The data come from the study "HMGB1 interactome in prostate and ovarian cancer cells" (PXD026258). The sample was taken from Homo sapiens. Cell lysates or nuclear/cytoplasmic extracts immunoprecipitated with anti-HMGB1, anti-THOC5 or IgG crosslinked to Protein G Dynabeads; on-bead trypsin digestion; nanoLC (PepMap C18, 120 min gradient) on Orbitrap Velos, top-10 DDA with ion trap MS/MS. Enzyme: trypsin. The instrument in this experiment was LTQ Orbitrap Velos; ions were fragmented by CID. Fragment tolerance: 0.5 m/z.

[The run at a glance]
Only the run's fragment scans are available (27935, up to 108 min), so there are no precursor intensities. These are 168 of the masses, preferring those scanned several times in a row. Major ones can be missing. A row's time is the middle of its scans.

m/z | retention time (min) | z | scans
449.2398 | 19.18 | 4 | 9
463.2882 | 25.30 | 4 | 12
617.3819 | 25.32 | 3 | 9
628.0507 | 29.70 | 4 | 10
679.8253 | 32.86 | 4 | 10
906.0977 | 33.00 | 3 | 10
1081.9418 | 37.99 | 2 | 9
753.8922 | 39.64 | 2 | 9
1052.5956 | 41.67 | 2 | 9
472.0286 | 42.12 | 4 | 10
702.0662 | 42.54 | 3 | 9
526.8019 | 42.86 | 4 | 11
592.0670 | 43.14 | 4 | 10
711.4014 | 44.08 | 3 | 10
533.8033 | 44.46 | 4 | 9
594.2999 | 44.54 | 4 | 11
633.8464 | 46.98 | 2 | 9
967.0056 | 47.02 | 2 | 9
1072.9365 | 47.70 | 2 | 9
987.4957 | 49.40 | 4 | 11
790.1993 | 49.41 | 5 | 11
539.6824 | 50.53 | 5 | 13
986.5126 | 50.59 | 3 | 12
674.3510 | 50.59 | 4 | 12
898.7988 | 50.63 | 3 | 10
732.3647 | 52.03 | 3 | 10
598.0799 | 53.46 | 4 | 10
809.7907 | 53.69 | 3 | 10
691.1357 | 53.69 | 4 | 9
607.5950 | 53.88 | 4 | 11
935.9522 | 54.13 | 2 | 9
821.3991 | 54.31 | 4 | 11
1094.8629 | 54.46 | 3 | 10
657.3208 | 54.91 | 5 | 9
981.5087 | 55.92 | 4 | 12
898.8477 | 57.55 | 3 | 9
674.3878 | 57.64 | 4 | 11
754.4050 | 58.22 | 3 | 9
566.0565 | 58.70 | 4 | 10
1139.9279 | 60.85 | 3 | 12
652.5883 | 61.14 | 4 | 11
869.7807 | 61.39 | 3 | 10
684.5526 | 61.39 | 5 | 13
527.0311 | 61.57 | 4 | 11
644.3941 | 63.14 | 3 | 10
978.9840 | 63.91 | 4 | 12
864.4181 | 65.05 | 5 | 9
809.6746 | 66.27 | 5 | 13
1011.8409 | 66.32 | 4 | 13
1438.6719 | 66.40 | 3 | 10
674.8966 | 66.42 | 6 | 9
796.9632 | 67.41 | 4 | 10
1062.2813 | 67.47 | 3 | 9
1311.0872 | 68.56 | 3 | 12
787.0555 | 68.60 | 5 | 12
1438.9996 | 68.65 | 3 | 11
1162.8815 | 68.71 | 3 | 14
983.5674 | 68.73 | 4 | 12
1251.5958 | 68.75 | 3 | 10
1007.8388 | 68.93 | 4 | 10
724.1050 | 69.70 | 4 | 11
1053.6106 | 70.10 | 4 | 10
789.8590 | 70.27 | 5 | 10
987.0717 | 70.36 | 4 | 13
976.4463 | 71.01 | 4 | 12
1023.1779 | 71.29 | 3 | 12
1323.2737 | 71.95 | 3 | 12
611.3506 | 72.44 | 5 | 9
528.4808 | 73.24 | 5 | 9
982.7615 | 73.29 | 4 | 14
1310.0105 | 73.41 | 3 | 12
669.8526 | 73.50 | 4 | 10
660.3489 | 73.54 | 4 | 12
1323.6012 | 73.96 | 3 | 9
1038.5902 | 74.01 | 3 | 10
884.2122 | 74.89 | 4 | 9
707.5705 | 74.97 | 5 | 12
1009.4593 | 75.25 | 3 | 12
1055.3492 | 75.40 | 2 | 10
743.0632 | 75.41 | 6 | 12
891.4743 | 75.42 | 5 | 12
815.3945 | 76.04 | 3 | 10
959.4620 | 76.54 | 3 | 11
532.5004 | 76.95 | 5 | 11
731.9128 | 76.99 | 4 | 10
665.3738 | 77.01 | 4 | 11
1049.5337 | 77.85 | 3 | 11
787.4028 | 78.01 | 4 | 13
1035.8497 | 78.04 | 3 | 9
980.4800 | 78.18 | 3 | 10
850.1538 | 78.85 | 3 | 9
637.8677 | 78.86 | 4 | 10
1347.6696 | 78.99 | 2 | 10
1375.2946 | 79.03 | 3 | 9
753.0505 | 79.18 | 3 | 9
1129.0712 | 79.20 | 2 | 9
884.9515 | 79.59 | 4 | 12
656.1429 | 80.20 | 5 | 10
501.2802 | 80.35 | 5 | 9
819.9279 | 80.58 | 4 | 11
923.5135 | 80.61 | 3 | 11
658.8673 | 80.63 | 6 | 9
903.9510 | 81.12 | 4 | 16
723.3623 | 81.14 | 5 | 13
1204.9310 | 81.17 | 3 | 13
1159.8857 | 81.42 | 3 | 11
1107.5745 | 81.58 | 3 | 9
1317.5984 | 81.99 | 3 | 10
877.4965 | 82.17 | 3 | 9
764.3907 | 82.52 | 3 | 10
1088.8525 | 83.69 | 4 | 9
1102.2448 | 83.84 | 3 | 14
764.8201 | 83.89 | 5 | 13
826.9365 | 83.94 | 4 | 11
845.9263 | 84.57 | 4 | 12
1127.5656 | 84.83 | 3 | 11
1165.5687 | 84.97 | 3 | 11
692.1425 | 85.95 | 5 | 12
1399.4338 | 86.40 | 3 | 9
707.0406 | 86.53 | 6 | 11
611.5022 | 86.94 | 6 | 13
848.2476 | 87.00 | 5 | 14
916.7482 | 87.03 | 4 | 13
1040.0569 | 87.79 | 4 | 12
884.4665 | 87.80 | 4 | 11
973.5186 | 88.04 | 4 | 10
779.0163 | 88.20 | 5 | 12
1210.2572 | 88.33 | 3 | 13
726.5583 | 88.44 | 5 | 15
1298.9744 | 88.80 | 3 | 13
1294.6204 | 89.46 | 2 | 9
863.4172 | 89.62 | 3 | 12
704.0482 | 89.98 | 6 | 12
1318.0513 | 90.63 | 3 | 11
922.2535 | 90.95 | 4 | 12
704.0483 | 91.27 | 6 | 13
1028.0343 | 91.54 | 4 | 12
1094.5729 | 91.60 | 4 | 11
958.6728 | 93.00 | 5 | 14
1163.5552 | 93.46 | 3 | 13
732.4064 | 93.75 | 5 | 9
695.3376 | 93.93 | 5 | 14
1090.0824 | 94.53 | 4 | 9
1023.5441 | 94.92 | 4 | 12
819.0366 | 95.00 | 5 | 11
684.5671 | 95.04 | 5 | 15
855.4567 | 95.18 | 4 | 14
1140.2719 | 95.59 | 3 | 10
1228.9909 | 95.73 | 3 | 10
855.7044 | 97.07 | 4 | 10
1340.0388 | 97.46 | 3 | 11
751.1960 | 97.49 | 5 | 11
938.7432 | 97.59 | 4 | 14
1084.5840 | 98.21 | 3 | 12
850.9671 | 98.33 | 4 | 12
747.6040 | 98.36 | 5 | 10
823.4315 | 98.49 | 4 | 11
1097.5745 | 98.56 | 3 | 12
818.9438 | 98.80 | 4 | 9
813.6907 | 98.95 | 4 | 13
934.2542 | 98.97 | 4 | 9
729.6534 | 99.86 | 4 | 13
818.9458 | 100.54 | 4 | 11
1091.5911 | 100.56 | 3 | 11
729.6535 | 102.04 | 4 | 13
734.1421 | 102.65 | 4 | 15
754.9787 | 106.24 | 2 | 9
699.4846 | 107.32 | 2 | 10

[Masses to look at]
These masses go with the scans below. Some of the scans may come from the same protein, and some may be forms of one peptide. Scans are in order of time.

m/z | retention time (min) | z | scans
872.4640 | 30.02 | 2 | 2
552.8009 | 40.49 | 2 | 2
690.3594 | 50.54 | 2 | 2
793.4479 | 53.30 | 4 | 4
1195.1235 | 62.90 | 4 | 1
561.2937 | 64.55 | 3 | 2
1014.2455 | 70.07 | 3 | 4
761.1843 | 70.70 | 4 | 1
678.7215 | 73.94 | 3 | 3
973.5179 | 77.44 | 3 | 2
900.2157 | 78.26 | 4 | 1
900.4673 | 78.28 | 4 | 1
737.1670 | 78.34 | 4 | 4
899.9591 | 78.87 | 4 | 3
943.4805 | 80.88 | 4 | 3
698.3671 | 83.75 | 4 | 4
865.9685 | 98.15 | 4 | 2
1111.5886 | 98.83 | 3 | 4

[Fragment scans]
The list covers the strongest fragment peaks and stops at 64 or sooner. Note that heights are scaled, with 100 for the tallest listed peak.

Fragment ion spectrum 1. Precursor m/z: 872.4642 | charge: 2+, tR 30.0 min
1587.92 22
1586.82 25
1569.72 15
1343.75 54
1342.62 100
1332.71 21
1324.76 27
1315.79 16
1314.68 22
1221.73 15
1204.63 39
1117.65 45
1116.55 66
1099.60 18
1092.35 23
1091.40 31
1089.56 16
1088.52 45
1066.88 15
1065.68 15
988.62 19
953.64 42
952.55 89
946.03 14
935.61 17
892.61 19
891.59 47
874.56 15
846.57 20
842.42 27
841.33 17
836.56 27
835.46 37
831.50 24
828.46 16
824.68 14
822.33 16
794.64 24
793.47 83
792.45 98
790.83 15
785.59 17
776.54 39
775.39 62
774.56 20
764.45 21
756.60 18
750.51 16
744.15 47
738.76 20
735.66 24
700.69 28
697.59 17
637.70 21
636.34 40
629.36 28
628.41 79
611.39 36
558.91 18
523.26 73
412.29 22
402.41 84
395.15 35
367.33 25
Assignments: y4 (402.41), y6 (628.41), y9 (952.55), y11 (1221.73), y13^2+ (744.15), b3 (395.15), b4 (523.26), b5 (636.34), b6 (792.45), b7 (891.59), b8 (988.62), b9 (1116.55), b9^2+ (558.91), b11 (1342.62), b14 (1569.72), b14^2+ (785.59), y9-NH3 (935.61), b6-H2O (774.56), b6-NH3 (775.39), b7-NH3 (874.56), b9-NH3 (1099.60), b11-H2O (1324.76), a3 (367.33), a6 (764.45), a11 (1314.68), y11^2+ or y6-NH3 (611.39), y6 isotope (629.36), b6-NH3 isotope (776.54), b7 isotope (892.61), y9 isotope (953.64), b9 isotope (1117.65), b11 isotope (1343.75)
Peptide: [+42.0106]-SQHQLRVPQPEGLGR (99%)

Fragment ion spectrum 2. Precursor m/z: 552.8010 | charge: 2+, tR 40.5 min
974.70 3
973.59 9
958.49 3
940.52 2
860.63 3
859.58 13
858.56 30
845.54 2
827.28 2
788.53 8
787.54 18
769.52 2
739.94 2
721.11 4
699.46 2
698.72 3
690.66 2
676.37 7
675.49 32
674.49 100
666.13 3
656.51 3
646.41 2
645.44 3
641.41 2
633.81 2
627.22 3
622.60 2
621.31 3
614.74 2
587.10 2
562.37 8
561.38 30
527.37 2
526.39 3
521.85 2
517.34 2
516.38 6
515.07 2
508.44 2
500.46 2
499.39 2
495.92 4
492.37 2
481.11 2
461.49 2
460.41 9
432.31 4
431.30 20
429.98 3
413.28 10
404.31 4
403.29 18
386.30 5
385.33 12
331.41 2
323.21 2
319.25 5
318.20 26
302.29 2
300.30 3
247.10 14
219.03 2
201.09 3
Assignments: y3 (331.41), y4 (460.41), y5 (561.38), y6 (674.49), y7 (787.54), y8 (858.56), y8^2+ (429.98), y9 (973.59), b2 (247.10), b3 (318.20), b4 (431.30), b6 (645.44), b9 (958.49), y6-H2O (656.51), y7-H2O^2+ (385.33), b3-H2O (300.30), b4-H2O (413.28), b5-H2O (526.39), a2 (219.03), a4 (403.29), a5 (516.38), b4 isotope (432.31), y4 isotope (461.49), y5 isotope (562.37), y6 isotope (675.49), y7 isotope (788.53), y8 isotope (859.58), y9 isotope (974.70)
Peptide: MDAILTEAIK (99%)

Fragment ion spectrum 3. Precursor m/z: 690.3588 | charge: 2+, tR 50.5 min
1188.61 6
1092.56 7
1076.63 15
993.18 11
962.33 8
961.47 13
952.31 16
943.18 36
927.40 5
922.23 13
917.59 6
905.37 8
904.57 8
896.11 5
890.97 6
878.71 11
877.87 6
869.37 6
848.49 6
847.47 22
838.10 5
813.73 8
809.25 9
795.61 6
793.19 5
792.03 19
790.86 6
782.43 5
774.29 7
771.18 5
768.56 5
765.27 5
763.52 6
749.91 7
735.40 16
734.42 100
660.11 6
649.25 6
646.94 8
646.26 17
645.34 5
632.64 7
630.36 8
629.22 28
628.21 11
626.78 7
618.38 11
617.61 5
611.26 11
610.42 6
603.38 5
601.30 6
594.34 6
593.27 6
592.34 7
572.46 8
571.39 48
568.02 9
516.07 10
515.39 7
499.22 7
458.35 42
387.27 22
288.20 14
Assignments: y2 (288.20), y3 (387.27), y4 (458.35), y5 (571.39), y6 (734.42), y7 (847.47), y8 (961.47), y9 (1076.63), y11^2+ (646.94), b6 (646.26), b7 (809.25), b10 (1092.56), b5-NH3 (516.07), b6-H2O (628.21), b6-NH3 (629.22), y5 isotope (572.46), b6-NH3 isotope (630.36), y6 isotope (735.40), y7 isotope (848.49), y8 isotope (962.33)
Peptide: SSEDNLYLAVLR (99%)

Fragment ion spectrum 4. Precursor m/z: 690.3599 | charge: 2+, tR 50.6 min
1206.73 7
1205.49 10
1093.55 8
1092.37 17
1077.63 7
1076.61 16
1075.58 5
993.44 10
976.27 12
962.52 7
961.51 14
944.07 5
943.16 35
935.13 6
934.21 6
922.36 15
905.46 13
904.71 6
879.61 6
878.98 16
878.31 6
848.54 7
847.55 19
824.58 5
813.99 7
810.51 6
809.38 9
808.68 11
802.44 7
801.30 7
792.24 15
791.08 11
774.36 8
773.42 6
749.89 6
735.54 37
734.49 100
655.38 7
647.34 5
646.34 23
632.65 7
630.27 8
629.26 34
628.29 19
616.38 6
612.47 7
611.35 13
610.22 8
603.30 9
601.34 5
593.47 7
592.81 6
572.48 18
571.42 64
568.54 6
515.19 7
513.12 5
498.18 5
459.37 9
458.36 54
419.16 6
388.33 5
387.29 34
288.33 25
Same precursor as scan 3 and at about the same time. The peaks in common include that scan's y2, y3, y4, y5, y6, y7, y8 and y9.
Assignments: y2 (288.33), y3 (387.29), y4 (458.36), y5 (571.42), y6 (734.49), y7 (847.55), y8 (961.51), y9 (1076.61), y10^2+ (603.30), b4 (419.16), b6 (646.34), b7 (809.38), b8 (922.36), b9 (993.44), b10 (1092.37), b5-H2O (515.19), b6-H2O (628.29), b6-NH3 (629.26), b7-NH3 (792.24), b8-NH3 (905.46), b10-NH3 (1075.58), b11 or y10 (1205.49), y3 isotope (388.33), y4 isotope (459.37), y5 isotope (572.48), b6-NH3 isotope (630.27), b6 isotope (647.34), y6 isotope (735.54), b7 isotope (810.51), y7 isotope (848.54), y8 isotope (962.52), y9 isotope (1077.63), b10 isotope (1093.55)
Peptide: SSEDNLYLAVLR (99%)

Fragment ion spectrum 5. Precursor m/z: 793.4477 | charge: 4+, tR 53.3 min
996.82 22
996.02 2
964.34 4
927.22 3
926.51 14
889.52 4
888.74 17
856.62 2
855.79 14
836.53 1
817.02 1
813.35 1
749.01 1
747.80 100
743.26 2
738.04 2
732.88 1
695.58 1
Assignments: y24^3+ (888.74), y25^3+ (926.51), y23^3+ or b17^2+ (855.79)
Peptide: ALPLIVGAQLIHADKLGEKVEDSTMPIRR (90%)

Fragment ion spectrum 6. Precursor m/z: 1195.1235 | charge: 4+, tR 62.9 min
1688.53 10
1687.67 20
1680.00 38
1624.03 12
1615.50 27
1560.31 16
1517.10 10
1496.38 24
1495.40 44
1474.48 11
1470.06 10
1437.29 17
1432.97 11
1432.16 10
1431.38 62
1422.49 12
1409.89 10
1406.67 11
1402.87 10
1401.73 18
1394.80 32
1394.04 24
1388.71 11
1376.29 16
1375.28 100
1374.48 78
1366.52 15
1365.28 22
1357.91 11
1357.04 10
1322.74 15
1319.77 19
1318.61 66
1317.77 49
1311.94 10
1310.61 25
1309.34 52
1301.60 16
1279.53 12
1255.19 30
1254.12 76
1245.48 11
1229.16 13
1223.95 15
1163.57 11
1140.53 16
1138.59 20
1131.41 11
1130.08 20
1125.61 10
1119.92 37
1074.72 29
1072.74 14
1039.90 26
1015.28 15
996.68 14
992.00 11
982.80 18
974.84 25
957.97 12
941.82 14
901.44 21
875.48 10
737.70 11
Assignments: y21^2+ (1254.12), y22^2+ (1318.61), y23^2+ (1375.28), y35^3+ (1406.67), y22-H2O^2+ (1309.34), b26^2+ or y26^2+ (1560.31)
Peptide: M[+15.9949]TSPQLEWTLQTLLEQLNEDELKSFKSLLWAFPLEDVLQK (85%)

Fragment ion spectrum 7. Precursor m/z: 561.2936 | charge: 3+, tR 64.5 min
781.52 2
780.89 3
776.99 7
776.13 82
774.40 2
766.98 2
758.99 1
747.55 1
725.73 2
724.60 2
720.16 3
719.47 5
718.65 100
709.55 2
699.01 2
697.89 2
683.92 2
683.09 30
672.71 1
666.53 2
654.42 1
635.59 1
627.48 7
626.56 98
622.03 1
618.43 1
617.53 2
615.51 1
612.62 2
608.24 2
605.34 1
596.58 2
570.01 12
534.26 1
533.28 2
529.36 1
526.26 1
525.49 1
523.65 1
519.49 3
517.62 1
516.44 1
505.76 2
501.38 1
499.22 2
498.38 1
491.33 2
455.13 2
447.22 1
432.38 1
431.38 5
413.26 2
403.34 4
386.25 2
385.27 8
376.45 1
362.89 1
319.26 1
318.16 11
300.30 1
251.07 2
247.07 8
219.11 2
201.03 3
Compared with scan 2, the neutral mass is about 577.27 Da heavier. Recurring here: that scan's b2, b3 and b4. Moved by the same mass, divided by the ion's charge: that scan's y8^2+ to 718.65 (y13^2+ here).
Assignments: y8^2+ (455.13), y9^2+ (519.49), y10^2+ (570.01), y11^2+ (626.56), y12^2+ (683.09), y13^2+ (718.65), y14^2+ (776.13), b2 (247.07), b3 (318.16), b4 (431.38), a4 (403.34), b4 isotope (432.38)
Peptide: MDAILTEAIKACFQK (90%)

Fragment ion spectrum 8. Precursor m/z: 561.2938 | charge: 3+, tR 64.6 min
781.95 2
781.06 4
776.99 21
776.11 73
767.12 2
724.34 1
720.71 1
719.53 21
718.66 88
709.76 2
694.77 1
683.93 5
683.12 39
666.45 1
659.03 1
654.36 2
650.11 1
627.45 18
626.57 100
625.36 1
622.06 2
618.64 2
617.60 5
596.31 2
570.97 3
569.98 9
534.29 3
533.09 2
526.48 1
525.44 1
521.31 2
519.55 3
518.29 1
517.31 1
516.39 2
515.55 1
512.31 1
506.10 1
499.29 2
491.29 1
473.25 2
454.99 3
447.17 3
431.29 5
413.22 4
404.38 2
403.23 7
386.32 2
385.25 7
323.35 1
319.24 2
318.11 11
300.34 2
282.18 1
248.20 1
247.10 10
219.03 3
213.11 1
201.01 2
The same precursor as scan 7 and at about the same time. Shared peaks include that scan's b4, y8^2+, y9^2+, y10^2+, y11^2+, y12^2+, y13^2+ and y14^2+.
Assignments: y8^2+ (454.99), y9^2+ (519.55), y10^2+ (569.98), y11^2+ (626.57), y12^2+ (683.12), y13^2+ (718.66), y14^2+ (776.11), b2 (247.10), b3 (318.11), b4 (431.29), b4-H2O (413.22), a2 (219.03), a4 (403.23)
Peptide: MDAILTEAIKACFQK (90%)

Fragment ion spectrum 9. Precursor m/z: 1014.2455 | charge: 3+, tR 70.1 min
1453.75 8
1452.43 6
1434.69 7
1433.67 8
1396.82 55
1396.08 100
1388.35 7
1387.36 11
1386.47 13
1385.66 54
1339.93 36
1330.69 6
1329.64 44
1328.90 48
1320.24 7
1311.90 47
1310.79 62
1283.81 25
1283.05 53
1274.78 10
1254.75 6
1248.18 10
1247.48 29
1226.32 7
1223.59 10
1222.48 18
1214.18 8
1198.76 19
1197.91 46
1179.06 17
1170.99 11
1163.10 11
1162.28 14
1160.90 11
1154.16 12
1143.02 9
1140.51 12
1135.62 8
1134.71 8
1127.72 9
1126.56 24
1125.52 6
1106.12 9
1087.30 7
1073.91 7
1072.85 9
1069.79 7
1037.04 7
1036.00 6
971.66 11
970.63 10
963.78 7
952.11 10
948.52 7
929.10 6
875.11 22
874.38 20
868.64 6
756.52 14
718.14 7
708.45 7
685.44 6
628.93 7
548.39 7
Assignments: y7 (685.44), y8 (756.52), y10 (970.63), y11 (1069.79), y12 (1126.56), y13 (1254.75), y22^2+ (1162.28), y23^2+ (1197.91), y24^2+ (1247.48), y25^2+ (1283.05), y27^2+ (1396.08), y28^2+ (1452.43), b5 (548.39), b19^2+ (1036.00), b21^2+ (1143.02), b22^2+ (1179.06), b23^2+ (1222.48), b26^2+ (1328.90), b27^2+ (1385.66), b28^2+ (1433.67), y12 isotope (1127.72)
Peptide: HILLAVANDEELNQLLKGVTIASGGVLPR (99%)

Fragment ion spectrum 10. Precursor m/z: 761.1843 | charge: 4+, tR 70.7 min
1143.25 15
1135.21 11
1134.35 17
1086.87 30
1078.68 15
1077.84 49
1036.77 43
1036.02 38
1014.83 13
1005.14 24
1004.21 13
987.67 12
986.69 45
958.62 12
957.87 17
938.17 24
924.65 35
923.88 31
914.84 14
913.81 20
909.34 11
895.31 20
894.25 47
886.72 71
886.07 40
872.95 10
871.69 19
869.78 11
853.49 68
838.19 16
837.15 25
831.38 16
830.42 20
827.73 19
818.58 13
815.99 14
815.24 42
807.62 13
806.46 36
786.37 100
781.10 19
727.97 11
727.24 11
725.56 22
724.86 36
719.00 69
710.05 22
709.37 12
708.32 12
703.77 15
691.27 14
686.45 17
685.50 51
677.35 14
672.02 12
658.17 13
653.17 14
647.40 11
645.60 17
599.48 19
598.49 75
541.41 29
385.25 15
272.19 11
Assignments: y2 (272.19), y3 (385.25), y5 (541.41), y6 (598.49), y7 (685.50), y9 (869.78), b6 (647.40), b14^2+ (781.10), b16^2+ (894.25), b18^2+ (986.69), b19^2+ (1036.02), b20^2+ (1086.87), b20^3+ (724.86), b21^2+ (1143.25), b22^3+ (786.37), b23^3+ (815.24), b25^3+ (853.49), b20-H2O^2+ (1077.84), b21-H2O^2+ (1134.35), y6 isotope (599.48), y7 isotope (686.45)
Peptide: HILLAVANDEELNQLLKGVTIASGGVLPR selected as M+1 (90%)

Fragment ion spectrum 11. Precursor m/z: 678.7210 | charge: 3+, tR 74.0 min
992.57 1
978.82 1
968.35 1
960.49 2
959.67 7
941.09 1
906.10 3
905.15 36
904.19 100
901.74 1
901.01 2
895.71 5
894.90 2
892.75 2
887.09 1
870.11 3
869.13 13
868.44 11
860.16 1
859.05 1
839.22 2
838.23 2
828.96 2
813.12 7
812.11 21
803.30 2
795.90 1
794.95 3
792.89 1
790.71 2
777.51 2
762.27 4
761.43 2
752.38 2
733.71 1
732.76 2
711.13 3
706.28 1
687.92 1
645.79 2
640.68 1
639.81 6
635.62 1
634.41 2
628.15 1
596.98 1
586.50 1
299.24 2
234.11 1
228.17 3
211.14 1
Assignments: y13^2+ (711.13), y14^2+ (761.43), y15^2+ (812.11), y16^2+ (868.44), y17^2+ (904.19), y18^3+ (645.79), b2 (228.17), b3 (299.24), b17^2+ (901.01)
Peptide: VQALTTDISLIFAALKDSK (99%)

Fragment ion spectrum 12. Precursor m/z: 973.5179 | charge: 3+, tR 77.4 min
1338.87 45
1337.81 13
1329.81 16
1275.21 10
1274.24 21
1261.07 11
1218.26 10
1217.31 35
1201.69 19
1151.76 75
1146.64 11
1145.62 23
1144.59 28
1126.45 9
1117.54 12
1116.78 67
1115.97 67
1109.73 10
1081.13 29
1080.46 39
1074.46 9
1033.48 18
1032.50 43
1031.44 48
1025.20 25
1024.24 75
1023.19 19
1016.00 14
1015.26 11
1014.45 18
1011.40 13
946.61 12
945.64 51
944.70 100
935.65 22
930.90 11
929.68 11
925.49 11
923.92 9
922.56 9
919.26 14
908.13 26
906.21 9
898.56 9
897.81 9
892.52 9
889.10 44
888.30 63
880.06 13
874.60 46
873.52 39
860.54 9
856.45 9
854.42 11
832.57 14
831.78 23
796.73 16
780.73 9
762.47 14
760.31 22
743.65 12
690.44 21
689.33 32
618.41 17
Assignments: y5 (618.41), y6 (689.33), y7 (760.31), y8 (873.52), y10 (1031.44), y11 (1144.59), b16^2+ (831.78), b17^2+ (888.30), b21^2+ (1080.46), b22^2+ (1115.97), y8-NH3 (856.45), b9-H2O or b26^3+ (892.52), b18^2+ or y9 (944.70), y10-NH3 or b20-H2O^2+ (1014.45), y11 isotope (1145.62)
Peptide: KSGEKPLLGGSLMEYAILSAIAAMNEPK (90%)

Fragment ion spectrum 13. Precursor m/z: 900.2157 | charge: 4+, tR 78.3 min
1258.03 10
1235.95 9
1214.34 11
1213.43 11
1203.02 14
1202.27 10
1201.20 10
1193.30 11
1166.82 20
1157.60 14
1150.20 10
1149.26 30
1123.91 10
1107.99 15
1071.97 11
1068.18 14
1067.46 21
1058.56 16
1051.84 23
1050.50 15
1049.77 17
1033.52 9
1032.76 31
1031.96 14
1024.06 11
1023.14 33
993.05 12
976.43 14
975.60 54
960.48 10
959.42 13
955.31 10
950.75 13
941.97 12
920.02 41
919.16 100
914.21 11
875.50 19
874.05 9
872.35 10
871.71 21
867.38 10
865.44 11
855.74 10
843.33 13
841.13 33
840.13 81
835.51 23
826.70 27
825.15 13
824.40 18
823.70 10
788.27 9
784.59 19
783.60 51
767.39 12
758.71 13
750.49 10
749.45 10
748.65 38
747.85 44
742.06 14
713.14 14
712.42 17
Assignments: y8 (824.40), y14^2+ (747.85), y15^2+ (783.60), y16^2+ (840.13), y17^2+ (875.50), y18^2+ (919.16), y19^2+ (975.60), y20^2+ (1031.96), y22^2+ (1149.26), b21^2+ (1051.84)
Peptide: SGEKPLLGGSLMEYAILSAIAAMNEPKTCSTTALK selected as M+2 (90%)

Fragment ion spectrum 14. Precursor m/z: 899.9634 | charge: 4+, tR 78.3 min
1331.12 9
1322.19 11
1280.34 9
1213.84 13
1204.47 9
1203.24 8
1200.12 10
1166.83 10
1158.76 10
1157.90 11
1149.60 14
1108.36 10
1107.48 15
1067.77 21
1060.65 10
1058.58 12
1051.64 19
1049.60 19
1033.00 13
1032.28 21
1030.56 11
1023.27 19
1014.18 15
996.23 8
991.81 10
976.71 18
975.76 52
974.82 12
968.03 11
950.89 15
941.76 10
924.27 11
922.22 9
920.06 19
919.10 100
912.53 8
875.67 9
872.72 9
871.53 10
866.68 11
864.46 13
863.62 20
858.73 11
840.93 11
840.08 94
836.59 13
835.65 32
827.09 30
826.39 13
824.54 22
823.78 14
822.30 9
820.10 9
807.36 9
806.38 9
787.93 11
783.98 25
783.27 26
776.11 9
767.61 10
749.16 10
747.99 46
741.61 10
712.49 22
Assignments: y8 (824.54), y10 (1049.60), y14^2+ (747.99), y16^2+ (840.08), y17^2+ (875.67), y18^2+ (919.10), y19^2+ (975.76), y20^2+ (1032.28), y21^2+ (1067.77), y23^2+ (1213.84), b15^2+ (767.61), b18^2+ (924.27), b21^2+ (1051.64)
Peptide: SGEKPLLGGSLMEYAILSAIAAMNEPKTCSTTALK selected as M+1 (70%); else SGEKPLLGGSLMEYAILSAIAAMN[+0.9840]EPKTCSTTALK (10%)

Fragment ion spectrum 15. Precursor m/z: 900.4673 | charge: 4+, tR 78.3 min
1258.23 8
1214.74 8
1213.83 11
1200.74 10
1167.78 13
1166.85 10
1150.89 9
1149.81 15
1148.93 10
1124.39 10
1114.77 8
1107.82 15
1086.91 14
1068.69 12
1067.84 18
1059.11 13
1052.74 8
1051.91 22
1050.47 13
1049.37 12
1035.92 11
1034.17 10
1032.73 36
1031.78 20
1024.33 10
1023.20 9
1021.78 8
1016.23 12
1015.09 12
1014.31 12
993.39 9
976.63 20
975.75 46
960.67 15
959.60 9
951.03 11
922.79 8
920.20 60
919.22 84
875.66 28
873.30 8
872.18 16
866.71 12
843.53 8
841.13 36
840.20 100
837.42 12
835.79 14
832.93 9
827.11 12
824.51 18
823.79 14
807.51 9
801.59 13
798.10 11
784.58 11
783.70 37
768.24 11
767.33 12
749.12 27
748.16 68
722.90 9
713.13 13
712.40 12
Assignments: y8 (824.51), y14^2+ (748.16), y15^2+ (783.70), y16^2+ (840.20), y17^2+ (875.66), y18^2+ (919.22), y19^2+ (975.75), y21^2+ (1067.84), y23^2+ (1213.83), b19^2+ (959.60), b20^2+ (1016.23)
Peptide: SGEKPLLGGSLMEYAILSAIAAMNEPKTCSTTALK selected as M+3 (85%)

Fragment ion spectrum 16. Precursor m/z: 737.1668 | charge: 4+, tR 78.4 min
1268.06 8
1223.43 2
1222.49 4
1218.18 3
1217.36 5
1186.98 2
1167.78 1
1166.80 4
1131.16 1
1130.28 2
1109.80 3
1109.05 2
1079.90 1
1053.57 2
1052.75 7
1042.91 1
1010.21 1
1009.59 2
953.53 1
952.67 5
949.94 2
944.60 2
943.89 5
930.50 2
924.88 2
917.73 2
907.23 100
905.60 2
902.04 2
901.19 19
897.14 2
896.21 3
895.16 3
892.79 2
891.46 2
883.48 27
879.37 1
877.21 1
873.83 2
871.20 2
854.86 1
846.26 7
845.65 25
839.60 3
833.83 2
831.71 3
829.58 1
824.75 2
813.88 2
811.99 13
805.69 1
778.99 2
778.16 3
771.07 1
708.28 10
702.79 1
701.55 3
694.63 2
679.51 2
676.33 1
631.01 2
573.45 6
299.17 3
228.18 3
Against scan 11, this peptide measures about 911.50 Da heavier. Recurring here: that scan's b2, b3 and b17^2+. Moved by the same mass, divided by the ion's charge: scan 11's y13^2+ to 1166.80 (y21^2+ here), y14^2+ to 1217.36 (y22^2+ here), y15^2+ to 1268.06 (y23^2+ here).
Assignments: y7 (831.71), y10^2+ (573.45), y16^2+ (896.21), y17^2+ (952.67), y19^2+ (1052.75), y21^2+ (1166.80), y22^2+ (1217.36), y22^3+ (811.99), y23^2+ (1268.06), y23^3+ (845.65), y24^3+ (883.48), y25^3+ (907.23), b2 (228.18), b3 (299.17), b17^2+ (901.19), b18^2+ (944.60)
Peptide: VQALTTDISLIFAALKDSKVVEIVDEK (99%)

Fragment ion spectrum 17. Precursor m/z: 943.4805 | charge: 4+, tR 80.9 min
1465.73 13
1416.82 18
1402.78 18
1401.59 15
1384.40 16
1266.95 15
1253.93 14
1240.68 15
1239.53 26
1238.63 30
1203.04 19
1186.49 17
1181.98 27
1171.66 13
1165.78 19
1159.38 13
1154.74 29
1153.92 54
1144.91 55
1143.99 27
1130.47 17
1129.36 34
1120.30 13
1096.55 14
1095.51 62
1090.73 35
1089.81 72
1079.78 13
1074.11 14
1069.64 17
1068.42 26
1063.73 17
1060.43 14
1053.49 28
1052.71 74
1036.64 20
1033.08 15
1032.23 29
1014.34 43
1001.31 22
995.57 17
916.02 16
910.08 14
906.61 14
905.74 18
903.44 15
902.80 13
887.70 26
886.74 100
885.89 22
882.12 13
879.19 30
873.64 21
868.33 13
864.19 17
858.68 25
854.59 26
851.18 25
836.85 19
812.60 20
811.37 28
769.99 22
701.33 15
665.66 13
Assignments: y6 (811.37), y8 (1068.42), y10 (1238.63), y11 (1401.59), y15^2+ (885.89), y17^2+ (1032.23), y18^2+ (1089.81), y19^2+ (1153.92), y20^2+ (1203.04), y21^2+ (1253.93), b12 (1465.73), b19^2+ (1129.36), b21^2+ (1266.95), b24^2+ (1416.82), b17^2+ or b26^3+ (1036.64), y10 isotope (1239.53)
Peptide: LDIFKDFQEETVKDYEAGQLYGLEKFWAFLK (99%)

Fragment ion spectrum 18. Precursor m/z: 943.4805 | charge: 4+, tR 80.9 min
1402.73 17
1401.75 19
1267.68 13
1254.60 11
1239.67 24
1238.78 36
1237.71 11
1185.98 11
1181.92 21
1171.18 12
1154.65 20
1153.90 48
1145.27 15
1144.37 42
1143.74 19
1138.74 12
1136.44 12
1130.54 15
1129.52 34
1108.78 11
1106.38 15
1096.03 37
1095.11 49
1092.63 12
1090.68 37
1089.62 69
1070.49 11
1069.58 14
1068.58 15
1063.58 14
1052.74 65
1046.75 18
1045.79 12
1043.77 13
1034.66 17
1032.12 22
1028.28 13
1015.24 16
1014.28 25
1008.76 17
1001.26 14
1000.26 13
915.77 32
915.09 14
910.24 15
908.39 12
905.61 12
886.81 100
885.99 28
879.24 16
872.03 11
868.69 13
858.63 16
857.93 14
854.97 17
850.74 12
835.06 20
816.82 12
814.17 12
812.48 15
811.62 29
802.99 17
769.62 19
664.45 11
The same precursor as scan 17 and at about the same time. Shared peaks include scan 17's y6, y8, y10, y11, y15^2+, y17^2+, y18^2+ and y19^2+.
Assignments: y5 (664.45), y6 (811.62), y8 (1068.58), y10 (1238.78), y11 (1401.75), y14^2+ (850.74), y15^2+ (885.99), y17^2+ (1032.12), y18^2+ (1089.62), y19^2+ (1153.90), y27^3+ (1095.11), y28^3+ (1144.37), b16^2+ (1001.26), b19^2+ (1129.52), b20^2+ (1185.98), y9 or y29^3+ (1181.92), y6 isotope (812.48), y10 isotope (1239.67), y11 isotope (1402.73)
Peptide: LDIFKDFQEETVKDYEAGQLYGLEKFWAFLK (99%)

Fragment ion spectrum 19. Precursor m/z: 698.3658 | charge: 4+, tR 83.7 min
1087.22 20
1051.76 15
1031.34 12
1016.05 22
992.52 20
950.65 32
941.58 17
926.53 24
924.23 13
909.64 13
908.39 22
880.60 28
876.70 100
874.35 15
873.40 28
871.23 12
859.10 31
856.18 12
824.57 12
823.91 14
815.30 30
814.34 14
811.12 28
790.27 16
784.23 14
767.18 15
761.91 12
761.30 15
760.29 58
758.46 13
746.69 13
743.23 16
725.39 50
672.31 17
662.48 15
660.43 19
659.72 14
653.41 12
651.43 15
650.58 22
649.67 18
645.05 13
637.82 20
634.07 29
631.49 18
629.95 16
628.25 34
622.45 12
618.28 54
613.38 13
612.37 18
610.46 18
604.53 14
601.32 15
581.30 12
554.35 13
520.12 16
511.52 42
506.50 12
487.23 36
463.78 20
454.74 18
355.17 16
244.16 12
Relative to scan 12, this peptide measures about 128.10 Da lighter. The peaks in common include that scan's y5, y7 and y8. Shifted by that mass, divided by the ion's charge: scan 12's b17^2+ to 823.91 (b16^2+ here), b21^2+ to 1016.05 (b20^2+ here), b22^2+ to 1051.76 (b21^2+ here).
Assignments: y2 (244.16), y4 (487.23), y5 (618.28), y7 (760.29), y8 (873.40), y14^2+ (746.69), y15^2+ (811.12), y16^2+ (876.70), b6 (612.37), b7 (725.39), b10^2+ (463.78), b13^2+ (650.58), b16^2+ (823.91), b17^2+ (880.60), b20^2+ (1016.05), b21^2+ (1051.76), b22^2+ (1087.22), y3-H2O (355.17), y6-NH3 (672.31), b19-H2O^2+ (950.65), b18^2+ or y17-H2O^2+ (924.23), b10 or y9-H2O (926.53), y7 isotope (761.30), y8 isotope (874.35)
Peptide: SGEKPLLGGSLMEYAILSAIAAMNEPK (99%)

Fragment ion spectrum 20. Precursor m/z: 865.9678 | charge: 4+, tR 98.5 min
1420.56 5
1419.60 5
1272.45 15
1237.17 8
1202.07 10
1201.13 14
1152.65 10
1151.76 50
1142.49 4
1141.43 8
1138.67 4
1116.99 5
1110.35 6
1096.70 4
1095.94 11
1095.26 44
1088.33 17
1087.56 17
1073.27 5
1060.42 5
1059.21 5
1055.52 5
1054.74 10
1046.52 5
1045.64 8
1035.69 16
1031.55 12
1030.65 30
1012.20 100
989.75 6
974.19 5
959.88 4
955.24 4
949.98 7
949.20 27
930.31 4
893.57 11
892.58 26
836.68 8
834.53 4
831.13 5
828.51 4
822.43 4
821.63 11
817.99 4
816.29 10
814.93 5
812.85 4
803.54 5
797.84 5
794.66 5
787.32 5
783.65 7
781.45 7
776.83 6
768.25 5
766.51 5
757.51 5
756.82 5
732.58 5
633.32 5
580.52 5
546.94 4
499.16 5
Assignments: y15^2+ (821.63), y17^2+ (892.58), y18^2+ (949.20), y19^2+ (1030.65), y20^2+ (1095.26), y21^2+ (1151.76), y22^2+ (1201.13), y28^3+ (1012.20), y29^3+ (1035.69), y30^3+ (1054.74), b8 (787.32), b21^2+ (1088.33), y24^2+ or b13 (1272.45)
Peptide: ISVGAPVYMAAVIEYLAAEILELAGNAARDNKK (99%)

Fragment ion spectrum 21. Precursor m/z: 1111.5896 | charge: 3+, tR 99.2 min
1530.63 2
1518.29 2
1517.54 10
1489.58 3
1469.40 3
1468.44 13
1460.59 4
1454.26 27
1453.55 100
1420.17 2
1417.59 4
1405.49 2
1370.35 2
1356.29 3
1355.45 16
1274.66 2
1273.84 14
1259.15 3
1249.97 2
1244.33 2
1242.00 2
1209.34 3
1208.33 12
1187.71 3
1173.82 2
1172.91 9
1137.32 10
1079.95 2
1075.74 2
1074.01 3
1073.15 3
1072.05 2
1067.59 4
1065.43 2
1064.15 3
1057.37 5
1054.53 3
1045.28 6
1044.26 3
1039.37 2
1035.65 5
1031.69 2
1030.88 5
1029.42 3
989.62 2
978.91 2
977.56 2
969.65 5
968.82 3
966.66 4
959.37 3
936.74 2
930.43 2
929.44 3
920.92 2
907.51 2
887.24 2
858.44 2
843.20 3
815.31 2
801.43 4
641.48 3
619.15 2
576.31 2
Assignments: y10 (1029.42), y21^2+ (1137.32), y22^2+ (1172.91), y23^2+ (1208.33), y24^2+ (1273.84), y25^2+ (1355.45), y27^2+ (1453.55), y29^2+ (1517.54), b10 (989.62)
Peptide: ISVGAPVYMAAVIEYLAAEILELAGNAARDNK (90%)

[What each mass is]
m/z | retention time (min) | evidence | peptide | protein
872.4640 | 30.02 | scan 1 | [+42.0106]-SQHQLRVPQPEGLGR | PLEC
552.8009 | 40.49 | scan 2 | MDAILTEAIK | HP1BP3
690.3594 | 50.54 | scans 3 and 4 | SSEDNLYLAVLR | PLEC
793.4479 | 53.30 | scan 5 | ALPLIVGAQLIHADKLGEKVEDSTMPIRR | HP1BP3
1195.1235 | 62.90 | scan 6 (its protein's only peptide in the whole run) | M[+15.9949]TSPQLEWTLQTLLEQLNEDELKSFKSLLWAFPLEDVLQK | NLRP7 (rests on one peptide)
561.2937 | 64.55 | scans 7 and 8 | MDAILTEAIKACFQK | HP1BP3
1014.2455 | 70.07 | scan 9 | HILLAVANDEELNQLLKGVTIASGGVLPR | MACROH2A2
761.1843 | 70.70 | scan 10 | HILLAVANDEELNQLLKGVTIASGGVLPR selected as M+1 | MACROH2A2
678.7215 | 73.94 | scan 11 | VQALTTDISLIFAALKDSK | LARP1
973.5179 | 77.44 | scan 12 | KSGEKPLLGGSLMEYAILSAIAAMNEPK | HP1BP3
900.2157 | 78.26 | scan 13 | SGEKPLLGGSLMEYAILSAIAAMNEPKTCSTTALK selected as M+2 | HP1BP3
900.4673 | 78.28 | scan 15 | SGEKPLLGGSLMEYAILSAIAAMNEPKTCSTTALK selected as M+3 | HP1BP3
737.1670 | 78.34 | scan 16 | VQALTTDISLIFAALKDSKVVEIVDEK | LARP1
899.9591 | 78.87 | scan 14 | SGEKPLLGGSLMEYAILSAIAAMNEPKTCSTTALK selected as M+1 (uncertain) | HP1BP3
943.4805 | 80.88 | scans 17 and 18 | LDIFKDFQEETVKDYEAGQLYGLEKFWAFLK | LARP1
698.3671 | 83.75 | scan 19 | SGEKPLLGGSLMEYAILSAIAAMNEPK | HP1BP3
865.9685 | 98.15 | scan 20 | ISVGAPVYMAAVIEYLAAEILELAGNAARDNKK | MACROH2A2
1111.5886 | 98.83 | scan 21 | ISVGAPVYMAAVIEYLAAEILELAGNAARDNK | MACROH2A2

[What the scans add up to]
- Scans 1, 3 and 4: 2 peptides of Isoform 4 of Plectin (PLEC, Q15149-4). These scans cover residues 2-16 and 20-31 of its 4547 residues.
- Scans 2, 5, 7, 8, 12, 13, 14, 15 and 19: 6 peptides of Heterochromatin protein 1-binding protein 3 (HP1BP3, Q5SSJ5). These scans cover residues 15-43, 161-175 and 330-365 of its 553 residues.
- Scans 9, 10, 20 and 21: 3 peptides of Core histone macro-H2A.2 (MACROH2A2, Q9P0M6). These scans cover residues 41-73 and 80-108 of its 372 residues.
- Scans 11, 16, 17 and 18: 3 peptides of La-related protein 1 (LARP1, Q6PKG0). These scans cover residues 447-473 and 968-998 of its 1096 residues.